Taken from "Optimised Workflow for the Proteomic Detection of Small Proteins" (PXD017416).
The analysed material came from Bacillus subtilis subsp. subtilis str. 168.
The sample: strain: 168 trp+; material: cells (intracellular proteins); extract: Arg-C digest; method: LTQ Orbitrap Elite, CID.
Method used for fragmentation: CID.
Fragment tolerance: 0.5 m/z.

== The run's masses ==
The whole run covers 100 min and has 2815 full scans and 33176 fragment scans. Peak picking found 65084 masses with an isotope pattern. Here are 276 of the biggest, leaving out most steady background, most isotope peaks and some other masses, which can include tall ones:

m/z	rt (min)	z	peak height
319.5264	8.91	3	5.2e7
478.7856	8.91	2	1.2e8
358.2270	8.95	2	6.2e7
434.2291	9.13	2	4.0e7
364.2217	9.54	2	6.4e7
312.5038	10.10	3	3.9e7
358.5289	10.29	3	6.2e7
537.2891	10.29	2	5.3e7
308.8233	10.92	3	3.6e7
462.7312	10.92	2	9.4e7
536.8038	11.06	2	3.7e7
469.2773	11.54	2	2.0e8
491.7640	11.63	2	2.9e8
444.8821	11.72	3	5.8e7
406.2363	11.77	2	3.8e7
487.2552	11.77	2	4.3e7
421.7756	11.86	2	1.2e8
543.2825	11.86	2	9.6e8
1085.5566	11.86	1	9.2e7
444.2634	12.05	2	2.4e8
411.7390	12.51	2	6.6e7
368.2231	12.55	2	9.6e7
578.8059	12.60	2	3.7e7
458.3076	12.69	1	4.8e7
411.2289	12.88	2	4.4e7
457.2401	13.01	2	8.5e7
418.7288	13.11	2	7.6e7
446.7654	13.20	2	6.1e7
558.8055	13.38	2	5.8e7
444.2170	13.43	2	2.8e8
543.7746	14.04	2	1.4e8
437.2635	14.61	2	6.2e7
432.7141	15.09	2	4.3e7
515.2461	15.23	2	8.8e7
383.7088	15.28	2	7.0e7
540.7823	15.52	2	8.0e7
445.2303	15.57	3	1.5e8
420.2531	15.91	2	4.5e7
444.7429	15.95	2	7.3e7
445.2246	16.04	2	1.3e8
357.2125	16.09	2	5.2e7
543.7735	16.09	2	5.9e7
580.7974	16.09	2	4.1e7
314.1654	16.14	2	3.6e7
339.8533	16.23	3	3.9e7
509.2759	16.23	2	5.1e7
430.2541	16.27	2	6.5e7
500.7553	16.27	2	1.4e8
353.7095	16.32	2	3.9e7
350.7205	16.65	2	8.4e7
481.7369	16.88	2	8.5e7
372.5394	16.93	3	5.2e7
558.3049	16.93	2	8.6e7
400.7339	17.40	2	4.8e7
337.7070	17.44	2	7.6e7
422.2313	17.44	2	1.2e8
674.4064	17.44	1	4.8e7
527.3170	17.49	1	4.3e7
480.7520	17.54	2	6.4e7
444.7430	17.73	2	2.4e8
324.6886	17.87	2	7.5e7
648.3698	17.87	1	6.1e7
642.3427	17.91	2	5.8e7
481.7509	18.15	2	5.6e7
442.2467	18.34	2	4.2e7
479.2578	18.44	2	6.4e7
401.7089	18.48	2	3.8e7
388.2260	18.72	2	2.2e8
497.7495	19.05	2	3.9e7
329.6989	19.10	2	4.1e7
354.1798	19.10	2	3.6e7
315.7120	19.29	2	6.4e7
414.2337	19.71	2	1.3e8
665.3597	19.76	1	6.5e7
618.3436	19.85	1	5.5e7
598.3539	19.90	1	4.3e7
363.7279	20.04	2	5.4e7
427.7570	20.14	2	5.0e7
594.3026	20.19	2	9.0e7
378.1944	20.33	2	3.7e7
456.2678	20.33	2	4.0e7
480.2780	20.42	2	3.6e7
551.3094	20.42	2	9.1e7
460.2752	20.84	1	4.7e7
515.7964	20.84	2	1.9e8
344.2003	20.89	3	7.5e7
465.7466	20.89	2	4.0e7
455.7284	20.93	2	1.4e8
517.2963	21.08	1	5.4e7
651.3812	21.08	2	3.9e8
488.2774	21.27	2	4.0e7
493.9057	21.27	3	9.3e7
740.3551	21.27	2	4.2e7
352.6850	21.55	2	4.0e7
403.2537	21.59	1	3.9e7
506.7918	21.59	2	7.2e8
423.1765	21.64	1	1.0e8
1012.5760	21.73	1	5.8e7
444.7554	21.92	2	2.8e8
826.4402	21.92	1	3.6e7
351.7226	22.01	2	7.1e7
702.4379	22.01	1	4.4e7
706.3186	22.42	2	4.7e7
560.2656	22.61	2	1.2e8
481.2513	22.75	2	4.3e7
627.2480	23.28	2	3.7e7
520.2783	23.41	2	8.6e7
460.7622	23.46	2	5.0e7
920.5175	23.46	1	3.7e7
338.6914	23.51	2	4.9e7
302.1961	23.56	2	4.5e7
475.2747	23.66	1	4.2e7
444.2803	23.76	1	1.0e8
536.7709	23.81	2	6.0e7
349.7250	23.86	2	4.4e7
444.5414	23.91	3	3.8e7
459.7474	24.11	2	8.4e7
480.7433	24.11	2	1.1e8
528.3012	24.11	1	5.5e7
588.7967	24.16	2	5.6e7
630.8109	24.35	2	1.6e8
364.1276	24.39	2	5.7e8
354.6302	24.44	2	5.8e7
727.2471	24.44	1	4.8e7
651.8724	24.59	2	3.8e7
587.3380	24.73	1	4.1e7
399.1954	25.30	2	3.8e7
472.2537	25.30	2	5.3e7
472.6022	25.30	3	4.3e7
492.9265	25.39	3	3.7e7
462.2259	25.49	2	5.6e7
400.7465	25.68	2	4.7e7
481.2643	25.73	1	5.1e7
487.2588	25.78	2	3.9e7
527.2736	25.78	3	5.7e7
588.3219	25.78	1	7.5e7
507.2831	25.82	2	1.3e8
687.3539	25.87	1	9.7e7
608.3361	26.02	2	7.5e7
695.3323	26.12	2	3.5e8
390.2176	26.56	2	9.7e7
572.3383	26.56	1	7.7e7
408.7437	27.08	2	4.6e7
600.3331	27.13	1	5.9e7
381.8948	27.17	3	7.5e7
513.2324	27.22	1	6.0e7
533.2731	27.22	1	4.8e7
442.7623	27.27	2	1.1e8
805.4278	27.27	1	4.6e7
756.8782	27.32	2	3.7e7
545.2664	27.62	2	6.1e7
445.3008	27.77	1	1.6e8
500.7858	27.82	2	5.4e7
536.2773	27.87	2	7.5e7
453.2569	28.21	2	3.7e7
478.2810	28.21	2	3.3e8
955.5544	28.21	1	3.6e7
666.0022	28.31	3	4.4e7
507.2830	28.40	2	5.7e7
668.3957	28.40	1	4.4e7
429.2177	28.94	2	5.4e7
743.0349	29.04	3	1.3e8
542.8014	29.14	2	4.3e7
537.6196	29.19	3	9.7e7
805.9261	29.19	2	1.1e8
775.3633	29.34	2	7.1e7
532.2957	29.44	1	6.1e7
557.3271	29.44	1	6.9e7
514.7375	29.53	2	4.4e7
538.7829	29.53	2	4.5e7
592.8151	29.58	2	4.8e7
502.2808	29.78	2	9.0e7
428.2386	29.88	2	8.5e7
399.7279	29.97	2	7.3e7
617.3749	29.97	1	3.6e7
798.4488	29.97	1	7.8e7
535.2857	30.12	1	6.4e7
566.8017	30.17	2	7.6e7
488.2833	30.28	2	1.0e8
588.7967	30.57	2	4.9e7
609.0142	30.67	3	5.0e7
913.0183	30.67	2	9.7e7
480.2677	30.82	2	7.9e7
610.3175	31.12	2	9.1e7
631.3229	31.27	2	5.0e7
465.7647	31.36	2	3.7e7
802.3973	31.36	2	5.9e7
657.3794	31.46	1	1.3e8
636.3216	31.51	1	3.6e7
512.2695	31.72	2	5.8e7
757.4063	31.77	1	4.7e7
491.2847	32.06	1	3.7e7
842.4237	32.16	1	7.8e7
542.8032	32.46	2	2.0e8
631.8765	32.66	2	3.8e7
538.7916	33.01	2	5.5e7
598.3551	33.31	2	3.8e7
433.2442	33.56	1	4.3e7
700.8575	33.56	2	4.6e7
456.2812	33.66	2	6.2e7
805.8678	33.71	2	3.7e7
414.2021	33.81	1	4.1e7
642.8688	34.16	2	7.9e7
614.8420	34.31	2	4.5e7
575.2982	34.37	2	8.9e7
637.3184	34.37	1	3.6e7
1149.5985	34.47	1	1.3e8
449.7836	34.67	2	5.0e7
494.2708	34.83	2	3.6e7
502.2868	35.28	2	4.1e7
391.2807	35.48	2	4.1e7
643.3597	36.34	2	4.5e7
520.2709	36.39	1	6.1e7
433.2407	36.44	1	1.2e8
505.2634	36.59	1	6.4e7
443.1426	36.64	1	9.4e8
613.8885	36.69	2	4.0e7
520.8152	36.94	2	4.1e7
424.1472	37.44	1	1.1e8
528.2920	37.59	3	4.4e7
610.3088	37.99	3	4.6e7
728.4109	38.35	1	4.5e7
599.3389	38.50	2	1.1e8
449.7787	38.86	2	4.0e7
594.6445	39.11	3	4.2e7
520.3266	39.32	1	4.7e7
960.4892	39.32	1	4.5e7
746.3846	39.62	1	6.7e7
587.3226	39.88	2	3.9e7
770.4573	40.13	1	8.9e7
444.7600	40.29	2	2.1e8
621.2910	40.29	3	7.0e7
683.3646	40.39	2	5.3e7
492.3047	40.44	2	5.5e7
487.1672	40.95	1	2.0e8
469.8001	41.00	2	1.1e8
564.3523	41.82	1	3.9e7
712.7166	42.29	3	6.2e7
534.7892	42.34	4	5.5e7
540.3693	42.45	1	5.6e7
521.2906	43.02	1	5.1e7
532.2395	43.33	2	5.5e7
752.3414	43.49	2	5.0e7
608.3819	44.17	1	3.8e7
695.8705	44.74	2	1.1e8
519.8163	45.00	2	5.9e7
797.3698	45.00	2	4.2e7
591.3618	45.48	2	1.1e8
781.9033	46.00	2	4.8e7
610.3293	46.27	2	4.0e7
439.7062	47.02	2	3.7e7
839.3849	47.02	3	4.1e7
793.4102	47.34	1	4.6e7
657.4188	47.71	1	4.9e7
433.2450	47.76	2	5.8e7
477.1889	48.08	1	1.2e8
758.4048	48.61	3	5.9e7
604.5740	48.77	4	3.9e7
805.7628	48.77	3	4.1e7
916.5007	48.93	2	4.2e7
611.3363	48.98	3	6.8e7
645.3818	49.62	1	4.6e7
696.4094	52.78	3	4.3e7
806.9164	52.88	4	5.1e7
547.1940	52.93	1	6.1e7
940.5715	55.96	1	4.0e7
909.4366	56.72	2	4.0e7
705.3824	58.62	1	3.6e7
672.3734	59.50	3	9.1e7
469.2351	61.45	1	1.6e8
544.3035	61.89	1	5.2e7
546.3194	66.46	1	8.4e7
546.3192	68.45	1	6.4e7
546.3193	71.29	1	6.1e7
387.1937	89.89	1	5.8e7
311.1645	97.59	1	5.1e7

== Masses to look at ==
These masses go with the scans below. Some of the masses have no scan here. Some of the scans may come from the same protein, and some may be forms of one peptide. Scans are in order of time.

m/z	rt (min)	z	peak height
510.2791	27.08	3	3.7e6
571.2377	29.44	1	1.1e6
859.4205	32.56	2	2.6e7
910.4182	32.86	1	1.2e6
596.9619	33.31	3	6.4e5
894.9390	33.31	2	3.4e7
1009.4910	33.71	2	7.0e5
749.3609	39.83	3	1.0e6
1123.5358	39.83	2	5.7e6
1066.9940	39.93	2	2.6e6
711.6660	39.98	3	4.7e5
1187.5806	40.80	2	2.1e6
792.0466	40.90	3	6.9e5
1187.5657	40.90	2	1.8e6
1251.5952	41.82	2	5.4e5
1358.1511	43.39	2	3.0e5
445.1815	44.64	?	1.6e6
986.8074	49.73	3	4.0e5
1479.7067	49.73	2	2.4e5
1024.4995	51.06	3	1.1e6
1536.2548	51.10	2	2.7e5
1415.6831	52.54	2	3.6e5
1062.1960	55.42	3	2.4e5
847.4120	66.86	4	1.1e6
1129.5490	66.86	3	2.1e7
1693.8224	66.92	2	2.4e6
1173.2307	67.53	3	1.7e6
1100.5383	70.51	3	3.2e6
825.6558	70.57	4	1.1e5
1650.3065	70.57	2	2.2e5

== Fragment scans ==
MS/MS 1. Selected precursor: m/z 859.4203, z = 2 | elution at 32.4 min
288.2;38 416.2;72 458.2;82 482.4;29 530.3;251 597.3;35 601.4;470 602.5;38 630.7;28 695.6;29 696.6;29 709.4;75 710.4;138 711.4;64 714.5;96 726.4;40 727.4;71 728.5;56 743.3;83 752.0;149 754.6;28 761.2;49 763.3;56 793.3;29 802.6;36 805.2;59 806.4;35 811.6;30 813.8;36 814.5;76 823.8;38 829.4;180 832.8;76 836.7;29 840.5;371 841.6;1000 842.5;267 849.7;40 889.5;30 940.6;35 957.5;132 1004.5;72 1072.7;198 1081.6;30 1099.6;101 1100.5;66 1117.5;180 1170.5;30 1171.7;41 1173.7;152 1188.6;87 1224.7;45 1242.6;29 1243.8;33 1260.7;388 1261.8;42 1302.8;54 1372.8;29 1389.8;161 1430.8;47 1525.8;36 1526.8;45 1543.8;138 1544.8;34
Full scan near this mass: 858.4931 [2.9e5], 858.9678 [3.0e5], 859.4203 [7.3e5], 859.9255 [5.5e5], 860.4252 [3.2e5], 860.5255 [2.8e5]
Proposed sequence: NTLESTDQDIANQIR 0.99
From: Protein YukE (yukE, C0SP85)
Assigned peaks:
- y5, 601.4
- y11, 1260.7
- y4, 530.3
- y9, 1072.7
- b10, 1117.5
- y7, 829.4
- y12, 1389.8
- y10, 1173.7
- y13^2, 752.0
- b14, 1543.8
- y8, 957.5
- b10-18, 1099.6
- y6, 714.5
- b11, 1188.6
- b7-18, 743.3
- b4, 458.2
- y3, 416.2
- b9, 1004.5
- b7, 761.2
- b13, 1430.8
- b14-17, 1526.8
- y11 isotope, 1261.8
- b11-17, 1171.7
- y2, 288.2
- y5 isotope, 602.5
- b14-18, 1525.8
- y14^2, 802.6
- y8-17, 940.6
- b14 isotope, 1544.8
- b11-18, 1170.5
- b8, 889.5
- y11-18, 1242.6
- y12^2, 695.6
- y11^2, 630.7

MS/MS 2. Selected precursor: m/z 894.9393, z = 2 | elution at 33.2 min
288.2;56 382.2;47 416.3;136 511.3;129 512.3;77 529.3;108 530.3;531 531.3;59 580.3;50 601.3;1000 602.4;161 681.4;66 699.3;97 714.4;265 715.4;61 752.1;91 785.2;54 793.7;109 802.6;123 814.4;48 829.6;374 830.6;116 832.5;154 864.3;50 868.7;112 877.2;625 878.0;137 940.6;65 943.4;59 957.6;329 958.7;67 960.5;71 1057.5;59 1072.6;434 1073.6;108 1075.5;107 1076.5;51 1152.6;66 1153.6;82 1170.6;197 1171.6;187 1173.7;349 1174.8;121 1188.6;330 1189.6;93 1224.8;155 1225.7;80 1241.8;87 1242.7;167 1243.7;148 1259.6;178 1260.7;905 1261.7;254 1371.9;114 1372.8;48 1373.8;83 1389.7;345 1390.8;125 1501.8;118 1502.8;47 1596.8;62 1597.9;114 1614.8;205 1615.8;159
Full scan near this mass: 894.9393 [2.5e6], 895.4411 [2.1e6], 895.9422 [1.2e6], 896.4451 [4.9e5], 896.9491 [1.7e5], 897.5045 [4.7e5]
Against scan 1, the neutral mass is about 71.04 Da heavier. Shared peaks include that scan's y7, y8, y9, y10, y11, y12, y13^2 and y14^2. Moved by the same mass: scan 1's b4 to 529.3 (b5 here), b7 to 832.5 (b8 here), b8 to 960.5 (b9 here), b9 to 1075.5 (b10 here), b10 to 1188.6 (b11 here).
Proposed sequence: ANTLESTDQDIANQIR 0.99
From: Protein YukE (yukE, C0SP85)
Assigned peaks:
- y5, 601.3
- y11, 1260.7
- y4, 530.3
- y9, 1072.6
- y7, 829.6
- y10, 1173.7
- y12, 1389.7
- b11, 1188.6
- y8, 957.6
- y6, 714.4
- y11 isotope, 1261.7
- b15, 1614.8
- b11-18, 1170.6
- b12, 1259.6
- y11-18 or b12-17, 1242.7
- y5 isotope, 602.4
- b15 isotope, 1615.8
- b8, 832.5
- y3, 416.3
- b5-18, 511.3
- y12 isotope, 1390.8
- y14^2, 802.6
- y10 isotope, 1174.8
- b14, 1501.8
- y7 isotope, 830.6
- b15-17, 1597.9
- y14-18^2, 793.7
- y9 isotope, 1073.6
- b5, 529.3
- b10, 1075.5
- b7-18, 699.3
- b11 isotope, 1189.6
- y13^2, 752.1
- b13, 1373.8
- b9, 960.5
- y8 isotope, 958.7
- y8-17, 940.6
- b15-18, 1596.8
- y6 isotope, 715.4
- b10-18, 1057.5
- y4 isotope, 531.3
- b9-17, 943.4
- y2, 288.2
- b10 isotope, 1076.5
- b8-18, 814.4
- b4-18, 382.2

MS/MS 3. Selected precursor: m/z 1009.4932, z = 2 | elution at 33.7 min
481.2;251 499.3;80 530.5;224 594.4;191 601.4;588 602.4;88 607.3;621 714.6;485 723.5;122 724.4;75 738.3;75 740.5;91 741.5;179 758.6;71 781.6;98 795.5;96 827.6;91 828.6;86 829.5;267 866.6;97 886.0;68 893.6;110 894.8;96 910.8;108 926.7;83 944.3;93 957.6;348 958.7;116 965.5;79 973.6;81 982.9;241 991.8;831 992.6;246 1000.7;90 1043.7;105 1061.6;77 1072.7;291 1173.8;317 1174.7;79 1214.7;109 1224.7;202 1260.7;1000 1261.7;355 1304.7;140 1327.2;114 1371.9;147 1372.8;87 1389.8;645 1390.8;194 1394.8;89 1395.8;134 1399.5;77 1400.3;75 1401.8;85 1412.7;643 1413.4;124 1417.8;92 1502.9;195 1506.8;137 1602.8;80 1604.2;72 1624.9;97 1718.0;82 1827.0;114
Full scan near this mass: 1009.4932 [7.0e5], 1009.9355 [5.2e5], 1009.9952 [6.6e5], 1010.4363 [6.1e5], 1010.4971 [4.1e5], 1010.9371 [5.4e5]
Against scan 2, this peptide measures about 229.11 Da heavier. The peaks in common include scan 2's y5, y6, y7, y8, y9, y10, y11 and y12. Moved by the same mass: that scan's b5 to 758.6 (b7 here), b8 to 1061.6 (b10 here), b10 to 1304.7 (b12 here), b11 to 1417.8 (b13 here), b13 to 1602.8 (b15 here).
Proposed sequence: QTANTLESTDQDIANQIR 0.99
From: Protein YukE (yukE, C0SP85)
Assigned peaks:
- y11, 1260.7
- y12, 1389.8
- y5, 601.4
- y6, 714.6
- y11 isotope, 1261.7
- y8, 957.6
- y10, 1173.8
- y9, 1072.7
- y7, 829.5
- y4, 530.5
- y13, 1502.9
- y12 isotope, 1390.8
- b7-17, 741.5
- b12, 1304.7
- y8 isotope, 958.7
- b17-17, 1827.0
- b13, 1417.8
- b8-18, 827.6
- b7-18, 740.5
- parent-18^2, 1000.7
- y5 isotope, 602.4
- y15, 1718.0
- b15, 1602.8
- b5-17, 499.3
- y10 isotope, 1174.7
- b10, 1061.6
- b7, 758.6
- y16-18^2, 886.0

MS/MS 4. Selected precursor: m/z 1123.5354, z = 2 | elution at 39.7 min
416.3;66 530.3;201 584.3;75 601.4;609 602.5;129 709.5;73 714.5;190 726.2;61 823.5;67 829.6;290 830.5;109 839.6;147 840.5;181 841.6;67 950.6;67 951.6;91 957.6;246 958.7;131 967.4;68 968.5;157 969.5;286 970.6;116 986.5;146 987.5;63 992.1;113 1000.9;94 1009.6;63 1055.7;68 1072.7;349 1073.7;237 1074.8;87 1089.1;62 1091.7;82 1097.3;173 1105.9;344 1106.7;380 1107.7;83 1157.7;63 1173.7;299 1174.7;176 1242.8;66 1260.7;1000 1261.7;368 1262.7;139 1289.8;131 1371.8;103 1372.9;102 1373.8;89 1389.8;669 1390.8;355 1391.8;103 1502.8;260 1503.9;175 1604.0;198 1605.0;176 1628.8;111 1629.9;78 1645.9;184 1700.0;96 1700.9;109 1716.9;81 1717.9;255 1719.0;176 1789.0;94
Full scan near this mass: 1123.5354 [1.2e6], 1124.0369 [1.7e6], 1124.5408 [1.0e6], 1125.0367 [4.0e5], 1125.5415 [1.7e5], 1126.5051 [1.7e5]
Against scan 3, the neutral mass is about 228.08 Da heavier. Recurring here: that scan's y7, y8, y9, y10, y11, y12, y13 and y15. Shifted by that mass: that scan's b7 to 986.5 (b9 here), b10 to 1289.8 (b12 here), b13 to 1645.9 (b15 here).
Proposed sequence: LDQTANTLESTDQDIANQIR 0.90
From: Protein YukE (yukE, C0SP85)
Assigned peaks:
- y11, 1260.7
- y12, 1389.8
- y5, 601.4
- y11 isotope, 1261.7
- y12 isotope, 1390.8
- y9, 1072.7
- y10, 1173.7
- y7, 829.6
- b9-17, 969.5
- y13, 1502.8
- y15, 1717.9
- y8, 957.6
- y4, 530.3
- y14, 1604.0
- y6, 714.5
- b15, 1645.9
- b8-17, 840.5
- b11, 1174.7
- y15 isotope, 1719.0
- y14 isotope, 1605.0
- y13 isotope, 1503.9
- b9-18, 968.5
- b8-18, 839.6
- b9, 986.5
- y8 isotope, 958.7
- b12, 1289.8
- y5 isotope, 602.5
- b9-17 isotope, 970.6
- b15-17, 1628.8
- y7 isotope, 830.5
- y12-18, 1371.8
- y12-18 isotope, 1372.9
- y15-18, 1700.0
- y16, 1789.0
- b16, 1716.9
- b15-17 isotope, 1629.9
- b8-17 isotope, 841.6
- y11-18, 1242.8
- y3, 416.3
- b11-17, 1157.7
- y18^2, 1009.6
- b9 isotope, 987.5

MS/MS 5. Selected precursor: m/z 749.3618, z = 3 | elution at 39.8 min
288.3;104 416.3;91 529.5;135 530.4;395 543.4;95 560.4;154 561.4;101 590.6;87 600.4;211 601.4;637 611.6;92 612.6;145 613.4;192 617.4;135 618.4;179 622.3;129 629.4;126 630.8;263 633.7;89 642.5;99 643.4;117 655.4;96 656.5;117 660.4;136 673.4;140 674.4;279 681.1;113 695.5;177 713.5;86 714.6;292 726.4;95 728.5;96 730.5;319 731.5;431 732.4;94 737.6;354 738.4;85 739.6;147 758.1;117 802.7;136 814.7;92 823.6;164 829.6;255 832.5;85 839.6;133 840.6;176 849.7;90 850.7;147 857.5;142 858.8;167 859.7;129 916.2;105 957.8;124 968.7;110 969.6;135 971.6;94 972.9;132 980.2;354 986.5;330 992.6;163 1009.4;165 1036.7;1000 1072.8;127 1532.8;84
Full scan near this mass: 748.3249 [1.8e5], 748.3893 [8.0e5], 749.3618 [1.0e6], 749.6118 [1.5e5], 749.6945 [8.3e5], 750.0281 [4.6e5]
The same neutral mass as scan 4, at another charge and at about the same time. Shared peaks include that scan's b9, y3, y4, y5, y6, y7 and y18^2.
Proposed sequence: LDQTANTLESTDQDIANQIR 0.99
From: Protein YukE (yukE, C0SP85)
Assigned peaks:
- b19^2, 1036.7
- y5, 601.4
- y4, 530.4
- b18^2, 980.2
- b9, 986.5
- y6, 714.6
- y11^2, 630.8
- y7, 829.6
- y12^2, 695.5
- y18^2, 1009.4
- b15^2, 823.6
- b8, 857.5
- y14^2, 802.7
- b6, 643.4
- b14-18^2, 758.1
- b17^2, 916.2
- y2, 288.3
- b7-18, 726.4
- y3, 416.3
- b14, 1532.8

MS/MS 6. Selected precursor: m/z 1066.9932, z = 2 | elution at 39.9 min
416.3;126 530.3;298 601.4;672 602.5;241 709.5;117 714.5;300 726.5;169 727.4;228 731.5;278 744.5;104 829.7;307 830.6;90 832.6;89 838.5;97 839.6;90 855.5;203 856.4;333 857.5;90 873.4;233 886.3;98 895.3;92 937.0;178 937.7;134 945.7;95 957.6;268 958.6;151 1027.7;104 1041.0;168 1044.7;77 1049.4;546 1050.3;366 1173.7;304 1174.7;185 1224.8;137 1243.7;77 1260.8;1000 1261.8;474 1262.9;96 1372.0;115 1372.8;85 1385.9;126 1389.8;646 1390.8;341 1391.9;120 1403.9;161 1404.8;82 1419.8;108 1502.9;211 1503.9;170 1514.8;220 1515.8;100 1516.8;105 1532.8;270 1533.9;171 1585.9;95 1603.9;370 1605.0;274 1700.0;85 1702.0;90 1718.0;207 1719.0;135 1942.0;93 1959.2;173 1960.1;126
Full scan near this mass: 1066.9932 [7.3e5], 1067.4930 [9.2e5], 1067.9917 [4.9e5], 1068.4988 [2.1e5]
Against scan 4, the neutral mass is about 113.08 Da lighter. Recurring here: scan 4's y7, y8, y10, y11, y12, y13, y14 and y15. Moved by the same mass: scan 4's b9 to 873.4 (b8 here), b15 to 1532.8 (b14 here).
Proposed sequence: DQTANTLESTDQDIANQIR 0.90
From: Protein YukE (yukE, C0SP85)
Assigned peaks:
- y11, 1260.8
- y5, 601.4
- y12, 1389.8
- y11 isotope, 1261.8
- y14, 1603.9
- y12 isotope, 1390.8
- b8-17, 856.4
- y7, 829.7
- y10, 1173.7
- y6, 714.5
- b5 or y4, 530.3
- y14 isotope, 1605.0
- b14, 1532.8
- y8, 957.6
- y5 isotope, 602.5
- b8, 873.4
- b7-17, 727.4
- b14-18, 1514.8
- y13, 1502.9
- y15, 1718.0
- b8-18, 855.5
- y10 isotope, 1174.7
- b14 isotope, 1533.9
- y13 isotope, 1503.9
- b7-18, 726.5
- y8 isotope, 958.6
- y15 isotope, 1719.0
- b4, 416.3
- b13, 1419.8
- b7, 744.5
- b14-18 isotope, 1515.8
- y17^2, 945.7
- y14-18 or b15-18, 1585.9
- b18-17, 1942.0
- y16^2, 895.3
- y7 isotope, 830.6
- b8-17 isotope, 857.5
- y15-18 or b16-18, 1700.0
- y11-17, 1243.7
- b10-17, 1044.7

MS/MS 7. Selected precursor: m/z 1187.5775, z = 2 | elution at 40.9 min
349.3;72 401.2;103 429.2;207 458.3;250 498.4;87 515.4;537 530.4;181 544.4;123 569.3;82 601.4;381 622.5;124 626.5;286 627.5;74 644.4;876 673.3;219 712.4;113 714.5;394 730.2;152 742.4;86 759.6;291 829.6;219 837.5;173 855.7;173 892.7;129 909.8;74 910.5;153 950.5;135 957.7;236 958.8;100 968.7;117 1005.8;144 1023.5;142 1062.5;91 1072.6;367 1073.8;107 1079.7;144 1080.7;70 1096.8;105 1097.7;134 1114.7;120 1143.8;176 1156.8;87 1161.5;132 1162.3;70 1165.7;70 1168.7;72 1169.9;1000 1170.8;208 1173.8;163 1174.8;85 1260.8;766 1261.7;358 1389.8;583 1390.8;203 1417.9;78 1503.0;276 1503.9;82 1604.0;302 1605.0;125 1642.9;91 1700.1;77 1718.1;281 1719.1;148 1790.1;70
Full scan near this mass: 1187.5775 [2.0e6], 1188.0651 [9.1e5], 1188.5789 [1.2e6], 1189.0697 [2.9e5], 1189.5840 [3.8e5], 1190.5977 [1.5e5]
Compared with scan 5, the neutral mass is about 128.08 Da heavier. Shared peaks include scan 5's y4, y5, y6 and y7. Shifted by that mass: scan 5's b9 to 1114.7 (b10 here).
Proposed sequence: QLDQTANTLESTDQDIANQIR 0.99
From: Protein YukE (yukE, C0SP85)
Assigned peaks:
- y11, 1260.8
- y12, 1389.8
- y6, 714.5
- y5, 601.4
- y9, 1072.6
- y11 isotope, 1261.7
- y14, 1604.0
- y15, 1718.1
- y13, 1503.0
- y8, 957.7
- y7, 829.6
- y12 isotope, 1390.8
- y4, 530.4
- b8-17, 855.7
- y10, 1173.8
- y15 isotope, 1719.1
- b10-17, 1097.7
- y14 isotope, 1605.0
- b10, 1114.7
- b9-17, 968.7
- y9 isotope, 1073.8
- b10-18, 1096.8
- y8 isotope, 958.8
- b15-18, 1642.9
- y10-17, 1156.8
- y10 isotope, 1174.8
- b5-17, 569.3
- y13 isotope, 1503.9
- b13, 1417.9
- y15-18, 1700.1

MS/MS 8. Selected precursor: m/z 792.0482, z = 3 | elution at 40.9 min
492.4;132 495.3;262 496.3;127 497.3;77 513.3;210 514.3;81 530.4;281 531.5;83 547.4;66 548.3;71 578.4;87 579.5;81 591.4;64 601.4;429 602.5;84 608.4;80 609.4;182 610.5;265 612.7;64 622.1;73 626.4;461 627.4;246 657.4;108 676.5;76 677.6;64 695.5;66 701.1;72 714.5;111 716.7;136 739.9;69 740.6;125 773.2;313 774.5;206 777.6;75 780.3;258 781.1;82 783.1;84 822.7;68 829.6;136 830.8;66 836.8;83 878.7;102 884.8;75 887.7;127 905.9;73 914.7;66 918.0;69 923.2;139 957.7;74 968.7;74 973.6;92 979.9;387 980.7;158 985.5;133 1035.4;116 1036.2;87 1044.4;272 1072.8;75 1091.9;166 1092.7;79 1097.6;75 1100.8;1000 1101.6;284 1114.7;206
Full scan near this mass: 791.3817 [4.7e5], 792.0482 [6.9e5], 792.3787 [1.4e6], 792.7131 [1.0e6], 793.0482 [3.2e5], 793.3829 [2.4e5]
The same neutral mass as scan 7, in a different charge state and at about the same time. Recurring here: scan 7's y4, y5, y6, y7 and y9.
Proposed sequence: QLDQTANTLESTDQDIANQIR 0.90
From: Protein YukE (yukE, C0SP85)
Assigned peaks:
- b20^2, 1100.8
- y5, 601.4
- b18^2, 979.9
- b14^2, 773.2
- y4, 530.4
- b19^2, 1044.4
- b10 or y20-18^2, 1114.7
- b17^2, 923.2
- y7, 829.6
- b9, 985.5
- b16^2, 887.7
- y6, 714.5
- b6, 657.4
- y5 isotope, 602.5
- y4 isotope, 531.5
- y9, 1072.8
- y12^2, 695.5

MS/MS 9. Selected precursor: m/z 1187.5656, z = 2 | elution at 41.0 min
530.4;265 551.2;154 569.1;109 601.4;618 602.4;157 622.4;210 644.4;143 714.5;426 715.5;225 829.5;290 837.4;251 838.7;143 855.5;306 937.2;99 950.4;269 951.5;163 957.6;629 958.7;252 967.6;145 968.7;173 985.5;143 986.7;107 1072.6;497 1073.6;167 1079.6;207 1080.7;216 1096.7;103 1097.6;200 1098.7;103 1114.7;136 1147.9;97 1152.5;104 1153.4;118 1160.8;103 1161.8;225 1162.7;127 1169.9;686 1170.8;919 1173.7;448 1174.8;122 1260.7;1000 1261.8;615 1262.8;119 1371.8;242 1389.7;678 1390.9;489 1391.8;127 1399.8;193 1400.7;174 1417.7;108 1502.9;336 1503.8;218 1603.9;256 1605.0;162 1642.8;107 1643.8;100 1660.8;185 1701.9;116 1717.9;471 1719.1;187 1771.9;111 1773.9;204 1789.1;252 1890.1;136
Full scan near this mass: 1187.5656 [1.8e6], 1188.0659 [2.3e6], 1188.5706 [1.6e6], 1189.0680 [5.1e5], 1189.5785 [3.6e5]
The same neutral mass as scan 8, at another charge and at about the same time. Shared peaks include that scan's b9, y4, y5, y6, y7 and y9.
Proposed sequence: QLDQTANTLESTDQDIANQIR 0.99
From: Protein YukE (yukE, C0SP85)
Assigned peaks:
- y11, 1260.7
- y12, 1389.7
- y8, 957.6
- y5, 601.4
- y11 isotope, 1261.8
- y9, 1072.6
- y12 isotope, 1390.9
- y15, 1717.9
- y10, 1173.7
- y6, 714.5
- y13, 1502.9
- b8-17, 855.5
- y7, 829.5
- y4, 530.4
- y14, 1603.9
- y16, 1789.1
- y8 isotope, 958.7
- y12-18, 1371.8
- y6 isotope, 715.5
- y13 isotope, 1503.8
- b16, 1773.9
- b10-17, 1097.6
- y15 isotope, 1719.1
- b15, 1660.8
- b9-17, 968.7
- y9 isotope, 1073.6
- y14 isotope, 1605.0
- y5 isotope, 602.4
- b9-18, 967.6
- b9, 985.5
- b10, 1114.7
- y17, 1890.1
- y10 isotope, 1174.8
- y16-17, 1771.9
- b13, 1417.7
- b15-18, 1642.8
- b9 isotope, 986.7
- b10-17 isotope, 1098.7

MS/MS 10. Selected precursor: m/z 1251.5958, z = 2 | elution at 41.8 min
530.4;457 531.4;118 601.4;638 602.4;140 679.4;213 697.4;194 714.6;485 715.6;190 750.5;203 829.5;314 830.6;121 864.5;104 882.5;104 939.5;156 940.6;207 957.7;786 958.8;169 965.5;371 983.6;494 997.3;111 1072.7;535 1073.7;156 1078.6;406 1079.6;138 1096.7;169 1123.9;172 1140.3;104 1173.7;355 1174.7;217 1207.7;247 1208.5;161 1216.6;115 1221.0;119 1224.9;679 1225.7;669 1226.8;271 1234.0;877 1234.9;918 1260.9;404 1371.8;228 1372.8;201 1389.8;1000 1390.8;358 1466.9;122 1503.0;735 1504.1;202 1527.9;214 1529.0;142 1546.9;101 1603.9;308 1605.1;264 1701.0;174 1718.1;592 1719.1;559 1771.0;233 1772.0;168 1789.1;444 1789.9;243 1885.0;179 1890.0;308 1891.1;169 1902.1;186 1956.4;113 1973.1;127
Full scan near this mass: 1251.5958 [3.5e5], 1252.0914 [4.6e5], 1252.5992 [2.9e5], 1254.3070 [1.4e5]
Compared with scan 7, the neutral mass is about 128.04 Da heavier. Recurring here: that scan's y8, y9, y10, y11, y12, y13, y14 and y15.
Proposed sequence: QQLDQTANTLESTDQDIANQIR 0.99
From: Protein YukE (yukE, C0SP85)
Assigned peaks:
- y12, 1389.8
- y8, 957.7
- y13, 1503.0
- y5, 601.4
- y15, 1718.1
- y15 isotope, 1719.1
- y9, 1072.7
- b9-17, 983.6
- y6 or b6, 714.6
- y4, 530.4
- y16, 1789.1
- y11, 1260.9
- y12 isotope, 1390.8
- y10, 1173.7
- y7, 829.5
- y14, 1603.9
- y17, 1890.0
- y14 isotope, 1605.1
- y16 isotope, 1789.9
- b16-18 or y16-18, 1771.0
- y12-18, 1371.8
- y10 isotope, 1174.7
- b14-18, 1527.9
- y8-17, 940.6
- y13 isotope, 1504.1
- y12-18 isotope, 1372.8
- b6-17, 697.4
- b17, 1902.1
- b17-17, 1885.0
- y15-17, 1701.0
- y20^2, 1123.9
- b10-17, 1096.7
- y8 isotope, 958.8
- y17 isotope, 1891.1
- y9 isotope, 1073.7
- b14-18 isotope, 1529.0
- y5 isotope, 602.4
- b18, 1973.1
- y7 isotope, 830.6
- y4 isotope, 531.4
- b8-17, 882.5

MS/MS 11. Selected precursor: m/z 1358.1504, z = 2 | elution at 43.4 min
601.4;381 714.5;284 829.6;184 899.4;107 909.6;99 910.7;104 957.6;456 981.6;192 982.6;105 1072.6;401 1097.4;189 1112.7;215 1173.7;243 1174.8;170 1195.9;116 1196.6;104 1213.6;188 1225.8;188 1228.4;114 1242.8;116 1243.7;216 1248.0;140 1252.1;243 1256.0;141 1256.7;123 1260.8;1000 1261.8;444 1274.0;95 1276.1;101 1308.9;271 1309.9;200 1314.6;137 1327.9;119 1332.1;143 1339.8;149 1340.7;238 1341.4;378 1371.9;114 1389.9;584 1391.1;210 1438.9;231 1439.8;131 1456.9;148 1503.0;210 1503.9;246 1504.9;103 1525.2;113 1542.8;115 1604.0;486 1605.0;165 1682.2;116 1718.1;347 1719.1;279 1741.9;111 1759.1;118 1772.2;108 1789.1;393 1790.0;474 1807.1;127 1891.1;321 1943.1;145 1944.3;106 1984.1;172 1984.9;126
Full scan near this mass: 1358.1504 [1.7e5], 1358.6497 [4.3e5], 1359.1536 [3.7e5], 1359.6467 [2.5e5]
Compared with scan 10, this peptide measures about 213.11 Da heavier. The peaks in common include scan 10's y9, y10, y11, y12, y13, y14, y15 and y16.
Proposed sequence: VNQQLDQTANTLESTDQDIANQIR 0.99
From: Protein YukE (yukE, C0SP85)
Assigned peaks:
- y11, 1260.8
- y12, 1389.9
- y14, 1604.0
- y16 isotope, 1790.0
- y8, 957.6
- y11 isotope, 1261.8
- y9, 1072.6
- y16, 1789.1
- y5, 601.4
- y15, 1718.1
- y6, 714.5
- y15 isotope, 1719.1
- b12-18 or y23^2, 1308.9
- y13 isotope, 1503.9
- y22^2, 1252.1
- y10, 1173.7
- b13-17, 1438.9
- y11-17, 1243.7
- b10, 1112.7
- y13, 1503.0
- b9-17, 981.6
- b11, 1213.6
- y7, 829.6
- b18-18, 1984.1
- y10 isotope, 1174.8
- y14 isotope, 1605.0
- b13-17 isotope, 1439.8
- b16, 1759.1
- y11-18 or y22-18^2, 1242.8
- b14, 1542.8
- y12-18, 1371.9
- b16-17, 1741.9
- b9-17 isotope, 982.6
- b11-17, 1196.6
- b8-17, 910.7
- b8-18, 909.6

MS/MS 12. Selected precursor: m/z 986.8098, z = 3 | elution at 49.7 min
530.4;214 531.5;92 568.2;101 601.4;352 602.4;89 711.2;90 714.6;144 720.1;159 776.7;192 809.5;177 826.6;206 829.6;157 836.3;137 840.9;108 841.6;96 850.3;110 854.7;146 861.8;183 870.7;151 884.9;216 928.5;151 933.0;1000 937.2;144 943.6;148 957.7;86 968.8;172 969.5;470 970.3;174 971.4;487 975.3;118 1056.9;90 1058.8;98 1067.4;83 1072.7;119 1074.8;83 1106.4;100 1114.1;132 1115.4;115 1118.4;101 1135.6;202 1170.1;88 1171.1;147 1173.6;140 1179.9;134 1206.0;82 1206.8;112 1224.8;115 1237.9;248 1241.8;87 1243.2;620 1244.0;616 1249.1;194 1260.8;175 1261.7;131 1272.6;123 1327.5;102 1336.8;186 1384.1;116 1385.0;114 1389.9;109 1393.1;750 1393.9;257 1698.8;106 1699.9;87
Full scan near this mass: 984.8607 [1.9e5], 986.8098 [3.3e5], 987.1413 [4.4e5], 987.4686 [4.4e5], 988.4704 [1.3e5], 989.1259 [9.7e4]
Against scan 11, the neutral mass is about 243.12 Da heavier. Shared peaks include that scan's y5, y6, y7, y8, y9, y10, y11 and y12.
Proposed sequence: QDVNQQLDQTANTLESTDQDIANQIR 0.90
From: Protein YukE (yukE, C0SP85)
Assigned peaks:
- b25^2, 1393.1
- y5, 601.4
- y4, 530.4
- b7, 826.6
- b14-18^2, 776.7
- b7-17, 809.5
- y11, 1260.8
- b13-18^2, 720.1
- y7, 829.6
- y6, 714.6
- y10, 1173.6
- b21^2, 1179.9
- y11 isotope, 1261.7
- b23^2, 1272.6
- y9, 1072.7
- b11-17, 1224.8
- b15^2, 850.3
- y12, 1389.9
- b15, 1698.8
- y4 isotope, 531.5
- y5 isotope, 602.4
- b11, 1241.8
- b15 isotope, 1699.9
- y8, 957.7
- y19^2, 1067.4

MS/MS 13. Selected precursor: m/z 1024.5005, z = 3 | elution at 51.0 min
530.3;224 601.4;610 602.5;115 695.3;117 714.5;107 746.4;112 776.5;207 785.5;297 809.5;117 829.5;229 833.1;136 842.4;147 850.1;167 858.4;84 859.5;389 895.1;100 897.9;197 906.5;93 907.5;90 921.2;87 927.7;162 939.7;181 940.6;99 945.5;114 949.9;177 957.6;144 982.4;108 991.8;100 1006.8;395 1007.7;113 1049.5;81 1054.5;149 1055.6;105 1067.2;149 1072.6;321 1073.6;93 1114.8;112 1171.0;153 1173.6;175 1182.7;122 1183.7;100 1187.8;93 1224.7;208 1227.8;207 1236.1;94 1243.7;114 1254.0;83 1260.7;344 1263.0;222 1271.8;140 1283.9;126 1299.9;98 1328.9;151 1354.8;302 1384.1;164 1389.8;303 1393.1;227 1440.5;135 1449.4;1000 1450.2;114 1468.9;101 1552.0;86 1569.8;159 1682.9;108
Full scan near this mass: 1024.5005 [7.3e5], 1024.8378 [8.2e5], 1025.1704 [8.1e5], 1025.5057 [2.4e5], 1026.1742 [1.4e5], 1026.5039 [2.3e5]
Relative to scan 12, the neutral mass is about 113.07 Da heavier. The peaks in common include scan 12's y6, y7, y8, y9, y10, y11, y12 and y19^2. Moved by the same mass, divided by the ion's charge: scan 12's b11 to 1354.8 (b12 here), b15^2 to 906.5 (b16^2 here), b21^2 to 1236.1 (b22^2 here), b23^2 to 1328.9 (b24^2 here), b25^2 to 1449.4 (b26^2 here).
Proposed sequence: LQDVNQQLDQTANTLESTDQDIANQIR 0.99
From: Protein YukE (yukE, C0SP85)
Assigned peaks:
- b26^2, 1449.4
- y5, 601.4
- y15^2, 859.5
- y11, 1260.7
- y9, 1072.6
- y12, 1389.8
- b12, 1354.8
- b14^2, 785.5
- y7, 829.5
- b25^2, 1393.1
- y4, 530.3
- b14-18^2, 776.5
- y10, 1173.6
- b14, 1569.8
- b24^2, 1328.9
- y19^2, 1067.2
- b9 or y9-18, 1054.5
- b15^2, 842.4
- y8, 957.6
- b23^2, 1271.8
- b15-18^2, 833.1
- b26-18^2, 1440.5
- b10, 1182.7
- b7-17, 809.5
- y5 isotope, 602.5
- y11-17, 1243.7
- y17^2, 945.5
- y20-18^2, 1114.8
- b15, 1682.9
- y6, 714.5
- b13, 1468.9
- b18-18^2, 991.8
- b10 isotope, 1183.7
- y16^2, 895.1
- b22^2, 1236.1
- y9 isotope, 1073.6
- y21^2, 1187.8
- b16^2, 906.5

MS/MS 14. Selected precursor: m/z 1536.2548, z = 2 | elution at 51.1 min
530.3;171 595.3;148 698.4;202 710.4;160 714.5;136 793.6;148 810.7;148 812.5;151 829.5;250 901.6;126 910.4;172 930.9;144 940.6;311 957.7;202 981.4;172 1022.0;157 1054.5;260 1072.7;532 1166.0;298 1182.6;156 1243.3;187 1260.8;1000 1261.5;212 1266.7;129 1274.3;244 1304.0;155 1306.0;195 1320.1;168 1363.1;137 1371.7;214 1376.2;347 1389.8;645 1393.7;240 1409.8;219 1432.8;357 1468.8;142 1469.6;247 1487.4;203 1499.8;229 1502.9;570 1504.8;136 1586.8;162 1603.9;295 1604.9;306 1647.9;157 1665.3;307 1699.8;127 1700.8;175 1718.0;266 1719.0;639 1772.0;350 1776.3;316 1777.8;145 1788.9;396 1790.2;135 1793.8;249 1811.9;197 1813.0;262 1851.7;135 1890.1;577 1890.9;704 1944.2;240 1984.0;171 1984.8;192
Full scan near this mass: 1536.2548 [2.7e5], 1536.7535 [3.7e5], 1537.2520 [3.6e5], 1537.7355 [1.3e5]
The same neutral mass as scan 13, at another charge and at about the same time. The peaks in common include scan 13's b13, y4, y6, y7, y8, y9, y11 and y12.
Proposed sequence: LQDVNQQLDQTANTLESTDQDIANQIR 0.99
From: Protein YukE (yukE, C0SP85)
Assigned peaks:
- y11, 1260.8
- y12, 1389.8
- y17, 1890.1
- y13, 1502.9
- y9, 1072.7
- y16, 1788.9
- y8-17, 940.6
- y14 isotope, 1604.9
- y14, 1603.9
- y15, 1718.0
- b16 isotope, 1813.0
- b9, 1054.5
- y7, 829.5
- y12-18, 1371.7
- b6, 698.4
- y8, 957.7
- b16, 1811.9
- y4, 530.3
- y14-17, 1586.8
- b10, 1182.6
- y7-17, 812.5
- b13, 1468.8
- y6, 714.5
- b11-17, 1266.7

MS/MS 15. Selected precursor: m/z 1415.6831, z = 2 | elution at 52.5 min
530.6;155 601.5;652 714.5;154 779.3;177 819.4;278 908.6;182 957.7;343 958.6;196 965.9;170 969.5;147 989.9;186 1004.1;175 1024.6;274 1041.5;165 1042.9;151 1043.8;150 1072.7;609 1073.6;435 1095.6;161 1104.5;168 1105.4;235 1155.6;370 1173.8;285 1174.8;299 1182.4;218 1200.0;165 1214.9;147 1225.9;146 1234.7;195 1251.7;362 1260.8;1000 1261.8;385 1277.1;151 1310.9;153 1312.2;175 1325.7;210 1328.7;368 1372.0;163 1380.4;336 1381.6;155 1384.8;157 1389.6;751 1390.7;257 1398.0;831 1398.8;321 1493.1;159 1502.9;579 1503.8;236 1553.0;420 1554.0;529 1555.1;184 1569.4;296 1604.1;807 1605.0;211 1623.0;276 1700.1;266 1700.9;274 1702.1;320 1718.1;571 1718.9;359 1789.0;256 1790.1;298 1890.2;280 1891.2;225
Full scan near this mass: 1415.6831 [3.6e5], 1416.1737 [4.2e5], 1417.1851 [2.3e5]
Against scan 11, the neutral mass is about 115.07 Da heavier. Recurring here: scan 11's y9, y10, y11, y13, y14, y15, y16 and y22^2. Shifted by that mass: that scan's b11 to 1328.7 (b12 here).
Proposed sequence: DVNQQLDQTANTLESTDQDIANQIR 0.99
From: Protein YukE (yukE, C0SP85)
Assigned peaks:
- y11, 1260.8
- y14, 1604.1
- y5, 601.5
- y9, 1072.7
- y13, 1502.9
- y15, 1718.1
- y9 isotope, 1073.6
- b14-18, 1553.0
- y11 isotope, 1261.8
- b12, 1328.7
- y22^2, 1251.7
- y15 isotope, 1718.9
- y8, 957.7
- y16 isotope, 1790.1
- y10, 1173.8
- y17, 1890.2
- b9-18, 1024.6
- y15-17, 1700.9
- y16, 1789.0
- y13 isotope, 1503.8
- y17 isotope, 1891.2
- y14 isotope, 1605.0
- y8 isotope, 958.6
- b10-18, 1095.6
- y4, 530.6
- y6, 714.5

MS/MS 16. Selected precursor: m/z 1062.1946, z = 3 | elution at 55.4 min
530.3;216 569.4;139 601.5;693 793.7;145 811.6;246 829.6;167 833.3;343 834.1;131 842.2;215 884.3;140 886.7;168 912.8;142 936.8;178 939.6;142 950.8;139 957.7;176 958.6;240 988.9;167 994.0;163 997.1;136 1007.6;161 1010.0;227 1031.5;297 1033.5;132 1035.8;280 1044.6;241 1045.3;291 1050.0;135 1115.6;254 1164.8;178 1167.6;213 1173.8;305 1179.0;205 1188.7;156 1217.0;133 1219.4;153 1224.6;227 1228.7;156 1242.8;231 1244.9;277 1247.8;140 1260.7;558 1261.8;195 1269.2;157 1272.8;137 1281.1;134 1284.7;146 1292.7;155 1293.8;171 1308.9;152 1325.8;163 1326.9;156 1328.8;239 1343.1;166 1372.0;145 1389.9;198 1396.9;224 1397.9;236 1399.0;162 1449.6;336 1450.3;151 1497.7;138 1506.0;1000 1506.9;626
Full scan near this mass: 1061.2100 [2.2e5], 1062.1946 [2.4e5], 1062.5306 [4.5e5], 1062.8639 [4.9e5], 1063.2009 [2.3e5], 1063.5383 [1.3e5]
Compared with scan 14, this peptide measures about 113.07 Da heavier. Shared peaks include scan 14's y4, y7, y8, y11 and y12. Moved by the same mass: scan 14's b9 to 1167.6 (b10 here).
Proposed sequence: LLQDVNQQLDQTANTLESTDQDIANQIR 0.90
From: Protein YukE (yukE, C0SP85)
Assigned peaks:
- b27^2, 1506.0
- y5, 601.5
- y11, 1260.7
- b15-18^2, 833.3
- b26^2, 1449.6
- y10, 1173.8
- b7 or y7-18, 811.6
- b12 isotope, 1397.9
- y11-18 or y22-18^2, 1242.8
- b12, 1396.9
- y4, 530.3
- b15^2, 842.2
- b10, 1167.6
- b21^2 or y21-18^2, 1179.0
- y12, 1389.9
- y11 isotope, 1261.8
- y8, 957.7
- y7, 829.6
- b23^2, 1292.7
- y23^2, 1308.9
- b8, 939.6
- b5, 569.4

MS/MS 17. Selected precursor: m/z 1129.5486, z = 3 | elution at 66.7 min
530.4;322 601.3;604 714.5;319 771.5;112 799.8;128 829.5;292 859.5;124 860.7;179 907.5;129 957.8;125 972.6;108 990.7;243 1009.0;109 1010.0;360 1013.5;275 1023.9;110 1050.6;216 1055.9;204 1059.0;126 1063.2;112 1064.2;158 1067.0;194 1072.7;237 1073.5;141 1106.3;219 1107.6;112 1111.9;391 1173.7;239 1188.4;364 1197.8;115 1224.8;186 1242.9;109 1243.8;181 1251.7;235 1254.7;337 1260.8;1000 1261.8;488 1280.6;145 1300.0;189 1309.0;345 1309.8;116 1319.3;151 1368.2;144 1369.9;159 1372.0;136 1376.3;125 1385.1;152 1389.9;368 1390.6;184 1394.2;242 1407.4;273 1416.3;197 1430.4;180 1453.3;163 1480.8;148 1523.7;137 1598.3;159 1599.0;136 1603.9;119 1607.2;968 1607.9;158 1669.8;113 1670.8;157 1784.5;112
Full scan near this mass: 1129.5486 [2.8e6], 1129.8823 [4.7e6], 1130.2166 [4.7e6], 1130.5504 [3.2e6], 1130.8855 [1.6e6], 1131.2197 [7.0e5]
Compared with scan 16, the neutral mass is about 202.06 Da heavier. Recurring here: scan 16's y4, y5, y7, y8, y10, y11, y12 and y23^2. Moved by the same mass, divided by the ion's charge: scan 16's b5 to 771.5 (b7 here), b10 to 1369.9 (b12 here), b12 to 1599.0 (b14 here), b27^2 to 1607.2 (b29^2 here).
Proposed sequence: SDLLQDVNQQLDQTANTLESTDQDIANQIR 0.99
From: Protein YukE (yukE, C0SP85)
Assigned peaks:
- y11, 1260.8
- b29^2, 1607.2
- y5, 601.3
- y11 isotope, 1261.8
- y12, 1389.9
- y18^2, 1010.0
- y23^2, 1309.0
- b11, 1254.7
- y4, 530.4
- y6, 714.5
- y7, 829.5
- b9, 1013.5
- b18-18^2, 990.7
- y10, 1173.7
- y9, 1072.7
- y22^2, 1251.7
- y19^2, 1067.0
- b12, 1369.9
- b19^2, 1064.2
- b13-17, 1480.8
- y9 isotope, 1073.5
- b14, 1599.0
- y8, 957.8
- y15^2, 859.5
- y14, 1603.9
- b15, 1669.8
- b7, 771.5
- b20^2, 1107.6

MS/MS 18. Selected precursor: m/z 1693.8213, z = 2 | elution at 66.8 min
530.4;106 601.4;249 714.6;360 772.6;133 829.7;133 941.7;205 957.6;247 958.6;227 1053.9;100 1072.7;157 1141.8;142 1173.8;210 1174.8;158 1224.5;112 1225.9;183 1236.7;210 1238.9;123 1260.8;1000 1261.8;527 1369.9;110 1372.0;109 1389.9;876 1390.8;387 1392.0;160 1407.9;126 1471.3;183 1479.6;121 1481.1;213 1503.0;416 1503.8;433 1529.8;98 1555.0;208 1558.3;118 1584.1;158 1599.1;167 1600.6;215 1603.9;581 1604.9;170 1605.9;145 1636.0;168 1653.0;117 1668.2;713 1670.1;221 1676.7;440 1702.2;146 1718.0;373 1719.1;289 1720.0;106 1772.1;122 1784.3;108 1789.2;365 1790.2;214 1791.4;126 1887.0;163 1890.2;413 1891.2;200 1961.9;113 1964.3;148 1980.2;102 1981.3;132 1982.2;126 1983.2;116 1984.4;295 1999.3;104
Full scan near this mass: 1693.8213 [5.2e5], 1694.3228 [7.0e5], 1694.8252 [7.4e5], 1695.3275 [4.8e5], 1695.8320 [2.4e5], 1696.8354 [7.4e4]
The same neutral mass as scan 17, in a different charge state and at about the same time. The peaks in common include scan 17's y6, y7, y8, y9, y10, y11, y12 and y14.
Proposed sequence: SDLLQDVNQQLDQTANTLESTDQDIANQIR 0.99
From: Protein YukE (yukE, C0SP85)
Assigned peaks:
- y11, 1260.8
- y12, 1389.9
- y14, 1603.9
- y11 isotope, 1261.8
- y13 isotope, 1503.8
- y13, 1503.0
- y17, 1890.2
- y12 isotope, 1390.8
- y15, 1718.0
- y16, 1789.2
- y6, 714.6
- y15 isotope, 1719.1
- y5, 601.4
- y8, 957.6
- b15, 1670.1
- y16 isotope, 1790.2
- y10, 1173.8
- y17 isotope, 1891.2
- y14 isotope, 1604.9
- y10 isotope, 1174.8
- y9, 1072.7
- b10, 1141.8
- y7, 829.7
- b18-18 isotope, 1981.3
- y16-17, 1772.1
- b15-17, 1653.0
- b12, 1369.9
- y4, 530.4
- b18-18, 1980.2

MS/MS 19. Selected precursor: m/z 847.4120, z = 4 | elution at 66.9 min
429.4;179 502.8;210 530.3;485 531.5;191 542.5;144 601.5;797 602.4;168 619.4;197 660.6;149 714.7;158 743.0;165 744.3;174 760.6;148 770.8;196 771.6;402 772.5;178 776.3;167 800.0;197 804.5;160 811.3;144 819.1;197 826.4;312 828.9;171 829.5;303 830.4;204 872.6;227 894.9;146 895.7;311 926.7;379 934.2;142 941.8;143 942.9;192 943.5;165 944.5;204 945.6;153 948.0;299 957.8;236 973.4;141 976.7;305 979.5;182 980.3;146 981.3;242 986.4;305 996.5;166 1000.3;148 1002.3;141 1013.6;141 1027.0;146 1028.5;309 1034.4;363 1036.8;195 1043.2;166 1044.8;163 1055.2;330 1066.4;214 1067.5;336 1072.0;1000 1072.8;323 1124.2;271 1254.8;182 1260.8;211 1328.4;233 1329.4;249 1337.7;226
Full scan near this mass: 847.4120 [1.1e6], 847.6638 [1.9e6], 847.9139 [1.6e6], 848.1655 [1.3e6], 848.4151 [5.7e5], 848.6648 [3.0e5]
The same neutral mass as scan 17, at another charge and at about the same time. The peaks in common include that scan's b9, b11, y4, y5, y6, y7, y8 and y11.
Proposed sequence: SDLLQDVNQQLDQTANTLESTDQDIANQIR 0.90
From: Protein YukE (yukE, C0SP85)
Assigned peaks:
- y5, 601.5
- y4, 530.3
- b7, 771.6
- b19-18^2, 1055.2
- y7, 829.5
- y8, 957.8
- b24-18^2, 1328.4
- y11, 1260.8
- y7 isotope, 830.4
- y4 isotope, 531.5
- b11, 1254.8
- b4, 429.4
- b7 isotope, 772.5
- y5 isotope, 602.4
- b9-17, 996.5
- y6, 714.7
- b17-18^2, 934.2
- b9, 1013.6

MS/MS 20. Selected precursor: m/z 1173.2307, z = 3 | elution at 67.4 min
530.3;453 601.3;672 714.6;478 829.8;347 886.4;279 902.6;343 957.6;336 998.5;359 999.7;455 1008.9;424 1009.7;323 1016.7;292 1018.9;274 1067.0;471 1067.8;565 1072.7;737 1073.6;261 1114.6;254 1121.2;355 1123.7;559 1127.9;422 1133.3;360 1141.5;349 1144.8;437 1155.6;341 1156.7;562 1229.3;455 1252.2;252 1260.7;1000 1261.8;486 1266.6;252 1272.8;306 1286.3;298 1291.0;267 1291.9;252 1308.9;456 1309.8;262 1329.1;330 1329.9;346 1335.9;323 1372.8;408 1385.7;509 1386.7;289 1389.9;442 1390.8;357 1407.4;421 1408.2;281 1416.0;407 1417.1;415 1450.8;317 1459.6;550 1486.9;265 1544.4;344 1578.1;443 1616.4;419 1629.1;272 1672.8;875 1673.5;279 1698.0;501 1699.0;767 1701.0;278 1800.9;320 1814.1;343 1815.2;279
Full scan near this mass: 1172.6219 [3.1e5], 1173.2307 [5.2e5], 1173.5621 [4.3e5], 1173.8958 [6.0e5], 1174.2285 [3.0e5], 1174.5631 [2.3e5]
Relative to scan 18, the neutral mass is about 131.04 Da heavier. The peaks in common include that scan's y4, y5, y6, y8, y9, y11 and y12. Shifted by that mass: scan 18's b15 to 1800.9 (b16 here).
Proposed sequence: MSDLLQDVNQQLDQTANTLESTDQDIANQIR 0.99
From: Protein YukE (yukE, C0SP85)
Assigned peaks:
- y11, 1260.7
- y9, 1072.7
- y5, 601.3
- y20^2, 1123.7
- b26^2, 1459.6
- b12, 1385.7
- y11 isotope, 1261.8
- y6, 714.6
- y19^2, 1067.0
- y23^2, 1308.9
- b18-18^2, 999.7
- y4, 530.3
- y12, 1389.9
- b18^2, 1008.9
- y25^2, 1416.0
- y12 isotope, 1390.8
- b8, 902.6
- y8, 957.6
- b16, 1800.9
- b9, 1016.7
- b12 isotope, 1386.7
- y16-18^2 or y16-17^2, 886.4
- y15-17, 1701.0
- b14, 1629.1
- y9 isotope, 1073.6
- y20-18^2, 1114.6

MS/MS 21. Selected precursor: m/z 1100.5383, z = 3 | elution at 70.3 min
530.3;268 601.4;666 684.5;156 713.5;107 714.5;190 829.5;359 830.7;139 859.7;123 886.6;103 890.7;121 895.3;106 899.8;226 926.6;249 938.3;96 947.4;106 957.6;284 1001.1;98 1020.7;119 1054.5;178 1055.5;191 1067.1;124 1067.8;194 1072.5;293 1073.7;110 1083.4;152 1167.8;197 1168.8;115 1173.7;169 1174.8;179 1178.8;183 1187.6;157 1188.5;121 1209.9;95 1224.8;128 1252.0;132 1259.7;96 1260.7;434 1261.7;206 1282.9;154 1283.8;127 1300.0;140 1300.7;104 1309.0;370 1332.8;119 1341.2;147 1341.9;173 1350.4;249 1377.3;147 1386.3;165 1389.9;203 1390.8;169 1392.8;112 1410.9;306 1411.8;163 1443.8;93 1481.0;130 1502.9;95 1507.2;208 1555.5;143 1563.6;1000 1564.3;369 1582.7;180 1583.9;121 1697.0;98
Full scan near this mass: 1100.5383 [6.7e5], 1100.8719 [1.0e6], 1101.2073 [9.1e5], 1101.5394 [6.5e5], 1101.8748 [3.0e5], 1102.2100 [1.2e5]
Against scan 19, the neutral mass is about 87.03 Da lighter. Shared peaks include scan 19's y4, y5, y6, y7, y8 and y11. Moved by the same mass: that scan's b7 to 684.5 (b6 here), b9 to 926.6 (b8 here), b11 to 1167.8 (b10 here).
Proposed sequence: DLLQDVNQQLDQTANTLESTDQDIANQIR 0.99
From: Protein YukE (yukE, C0SP85)
Assigned peaks:
- b28^2, 1563.6
- y5, 601.4
- y11, 1260.7
- y23^2, 1309.0
- y7, 829.5
- b12, 1410.9
- y9, 1072.5
- y8, 957.6
- y4, 530.3
- b24^2, 1350.4
- b8, 926.6
- b16^2, 899.8
- y11 isotope, 1261.7
- y12, 1389.9
- b10, 1167.8
- y6, 714.5
- y21-18^2, 1178.8
- b14, 1582.7
- b9, 1054.5
- y10, 1173.7
- y12 isotope, 1390.8
- b12 isotope, 1411.8
- y21^2, 1187.6
- b6, 684.5
- b24-18^2, 1341.2
- y7 isotope, 830.7
- y22^2, 1252.0
- y19^2, 1067.1
- y15^2, 859.7
- b16-18^2, 890.7
- b18^2, 1020.7
- b10 isotope, 1168.8
- b12-18, 1392.8
- y9 isotope, 1073.7
- y16^2, 895.3
- b15, 1697.0
- y13, 1502.9

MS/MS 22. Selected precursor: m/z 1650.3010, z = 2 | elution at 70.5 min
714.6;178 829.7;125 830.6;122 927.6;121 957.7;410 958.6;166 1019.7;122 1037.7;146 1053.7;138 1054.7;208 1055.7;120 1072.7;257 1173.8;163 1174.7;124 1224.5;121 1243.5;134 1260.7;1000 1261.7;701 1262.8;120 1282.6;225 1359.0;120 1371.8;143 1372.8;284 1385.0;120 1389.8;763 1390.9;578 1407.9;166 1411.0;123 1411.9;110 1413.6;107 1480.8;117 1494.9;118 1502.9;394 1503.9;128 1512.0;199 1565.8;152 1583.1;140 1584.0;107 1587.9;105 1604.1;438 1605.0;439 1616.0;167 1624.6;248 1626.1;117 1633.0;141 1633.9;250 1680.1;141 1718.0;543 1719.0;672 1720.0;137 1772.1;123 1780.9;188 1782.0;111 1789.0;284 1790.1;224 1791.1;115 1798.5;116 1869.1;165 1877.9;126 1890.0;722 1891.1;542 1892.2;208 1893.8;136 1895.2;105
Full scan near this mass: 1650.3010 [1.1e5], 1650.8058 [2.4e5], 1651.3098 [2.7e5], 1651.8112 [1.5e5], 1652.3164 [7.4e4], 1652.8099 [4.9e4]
The same neutral mass as scan 21, at another charge and at about the same time. Recurring here: that scan's y6, y7, y8, y9, y10, y11, y12 and y13.
Proposed sequence: DLLQDVNQQLDQTANTLESTDQDIANQIR 0.99
From: Protein YukE (yukE, C0SP85)
Assigned peaks:
- y11, 1260.7
- y12, 1389.8
- y17, 1890.0
- y11 isotope, 1261.7
- y15 isotope, 1719.0
- y12 isotope, 1390.9
- y15, 1718.0
- y17 isotope, 1891.1
- y14 isotope, 1605.0
- y14, 1604.1
- y8, 957.7
- y13, 1502.9
- y12-17, 1372.8
- y16, 1789.0
- y9, 1072.7
- y16 isotope, 1790.1
- b9, 1054.7
- b13, 1512.0
- b16-17, 1780.9
- y6, 714.6
- y8 isotope, 958.6
- y10, 1173.8
- b9-17, 1037.7
- y12-18, 1371.8
- y13 isotope, 1503.9
- y7, 829.7
- y10 isotope, 1174.7
- b9 isotope, 1055.7
- b13-17, 1494.9
- b16-17 isotope, 1782.0

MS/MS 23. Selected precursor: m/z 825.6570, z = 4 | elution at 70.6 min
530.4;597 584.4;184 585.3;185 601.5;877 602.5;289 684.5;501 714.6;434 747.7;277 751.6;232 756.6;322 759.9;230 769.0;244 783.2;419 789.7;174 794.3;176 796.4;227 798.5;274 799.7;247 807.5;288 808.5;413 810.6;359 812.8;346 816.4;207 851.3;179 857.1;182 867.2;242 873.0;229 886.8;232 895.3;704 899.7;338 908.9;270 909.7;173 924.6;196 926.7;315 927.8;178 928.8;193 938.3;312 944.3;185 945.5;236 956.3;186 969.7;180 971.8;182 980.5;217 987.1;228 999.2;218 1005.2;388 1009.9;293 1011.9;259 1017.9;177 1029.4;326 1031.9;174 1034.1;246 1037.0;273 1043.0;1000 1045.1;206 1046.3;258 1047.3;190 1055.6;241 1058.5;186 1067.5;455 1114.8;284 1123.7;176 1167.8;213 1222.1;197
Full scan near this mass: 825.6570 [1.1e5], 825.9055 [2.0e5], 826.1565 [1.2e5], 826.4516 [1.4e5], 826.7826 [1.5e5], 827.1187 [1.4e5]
The same neutral mass as scan 21, at another charge and at about the same time. The peaks in common include scan 21's b8, b10, b16^2, y4, y5, y6, y16^2 and y19^2.
Proposed sequence: DLLQDVNQQLDQTANTLESTDQDIANQIR 0.90
From: Protein YukE (yukE, C0SP85)
Assigned peaks:
- y5, 601.5
- y16^2, 895.3
- y4, 530.4
- b6, 684.5
- y19^2, 1067.5
- y6, 714.6
- b14-18^2, 783.2
- b16^2, 899.7
- b8, 926.7
- y18^2, 1009.9
- y5 isotope, 602.5
- b20^2 or y20-18^2, 1114.8
- b7, 798.5
- y17^2, 945.5
- b10, 1167.8
- b17^2, 956.3
- b5, 585.3
- b8 isotope, 927.8
- y20^2, 1123.7

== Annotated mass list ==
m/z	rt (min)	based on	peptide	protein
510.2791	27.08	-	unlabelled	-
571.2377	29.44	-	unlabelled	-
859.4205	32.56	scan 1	NTLESTDQDIANQIR	yukE
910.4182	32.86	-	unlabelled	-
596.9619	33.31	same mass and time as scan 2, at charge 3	ANTLESTDQDIANQIR	yukE
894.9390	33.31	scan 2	ANTLESTDQDIANQIR	yukE
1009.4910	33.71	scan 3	QTANTLESTDQDIANQIR	yukE
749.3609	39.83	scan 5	LDQTANTLESTDQDIANQIR	yukE
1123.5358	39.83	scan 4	LDQTANTLESTDQDIANQIR	yukE
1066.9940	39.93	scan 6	DQTANTLESTDQDIANQIR	yukE
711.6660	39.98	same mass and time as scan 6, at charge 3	DQTANTLESTDQDIANQIR	yukE
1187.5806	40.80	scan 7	QLDQTANTLESTDQDIANQIR	yukE
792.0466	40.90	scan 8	QLDQTANTLESTDQDIANQIR	yukE
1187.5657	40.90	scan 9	QLDQTANTLESTDQDIANQIR	yukE
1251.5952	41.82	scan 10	QQLDQTANTLESTDQDIANQIR	yukE
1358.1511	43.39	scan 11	VNQQLDQTANTLESTDQDIANQIR	yukE
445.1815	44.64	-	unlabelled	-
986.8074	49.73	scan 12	QDVNQQLDQTANTLESTDQDIANQIR	yukE
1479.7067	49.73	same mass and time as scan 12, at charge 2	QDVNQQLDQTANTLESTDQDIANQIR	yukE
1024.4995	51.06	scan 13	LQDVNQQLDQTANTLESTDQDIANQIR	yukE
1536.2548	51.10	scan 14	LQDVNQQLDQTANTLESTDQDIANQIR	yukE
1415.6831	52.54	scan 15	DVNQQLDQTANTLESTDQDIANQIR	yukE
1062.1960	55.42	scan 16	LLQDVNQQLDQTANTLESTDQDIANQIR	yukE
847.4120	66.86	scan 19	SDLLQDVNQQLDQTANTLESTDQDIANQIR	yukE
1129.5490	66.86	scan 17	SDLLQDVNQQLDQTANTLESTDQDIANQIR	yukE
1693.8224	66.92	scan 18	SDLLQDVNQQLDQTANTLESTDQDIANQIR	yukE
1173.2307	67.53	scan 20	MSDLLQDVNQQLDQTANTLESTDQDIANQIR	yukE
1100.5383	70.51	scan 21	DLLQDVNQQLDQTANTLESTDQDIANQIR	yukE
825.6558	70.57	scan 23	DLLQDVNQQLDQTANTLESTDQDIANQIR	yukE
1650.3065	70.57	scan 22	DLLQDVNQQLDQTANTLESTDQDIANQIR	yukE

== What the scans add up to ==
- Scans 1, 2, 3, 4, 5, 6, 7, 8, 9, 10, 11, 12, 13, 14, 15, 16, 17, 18, 19, 20, 21, 22 and 23: 15 peptides of Protein YukE (yukE, C0SP85). These scans cover residues 66-96 of its 97 residues.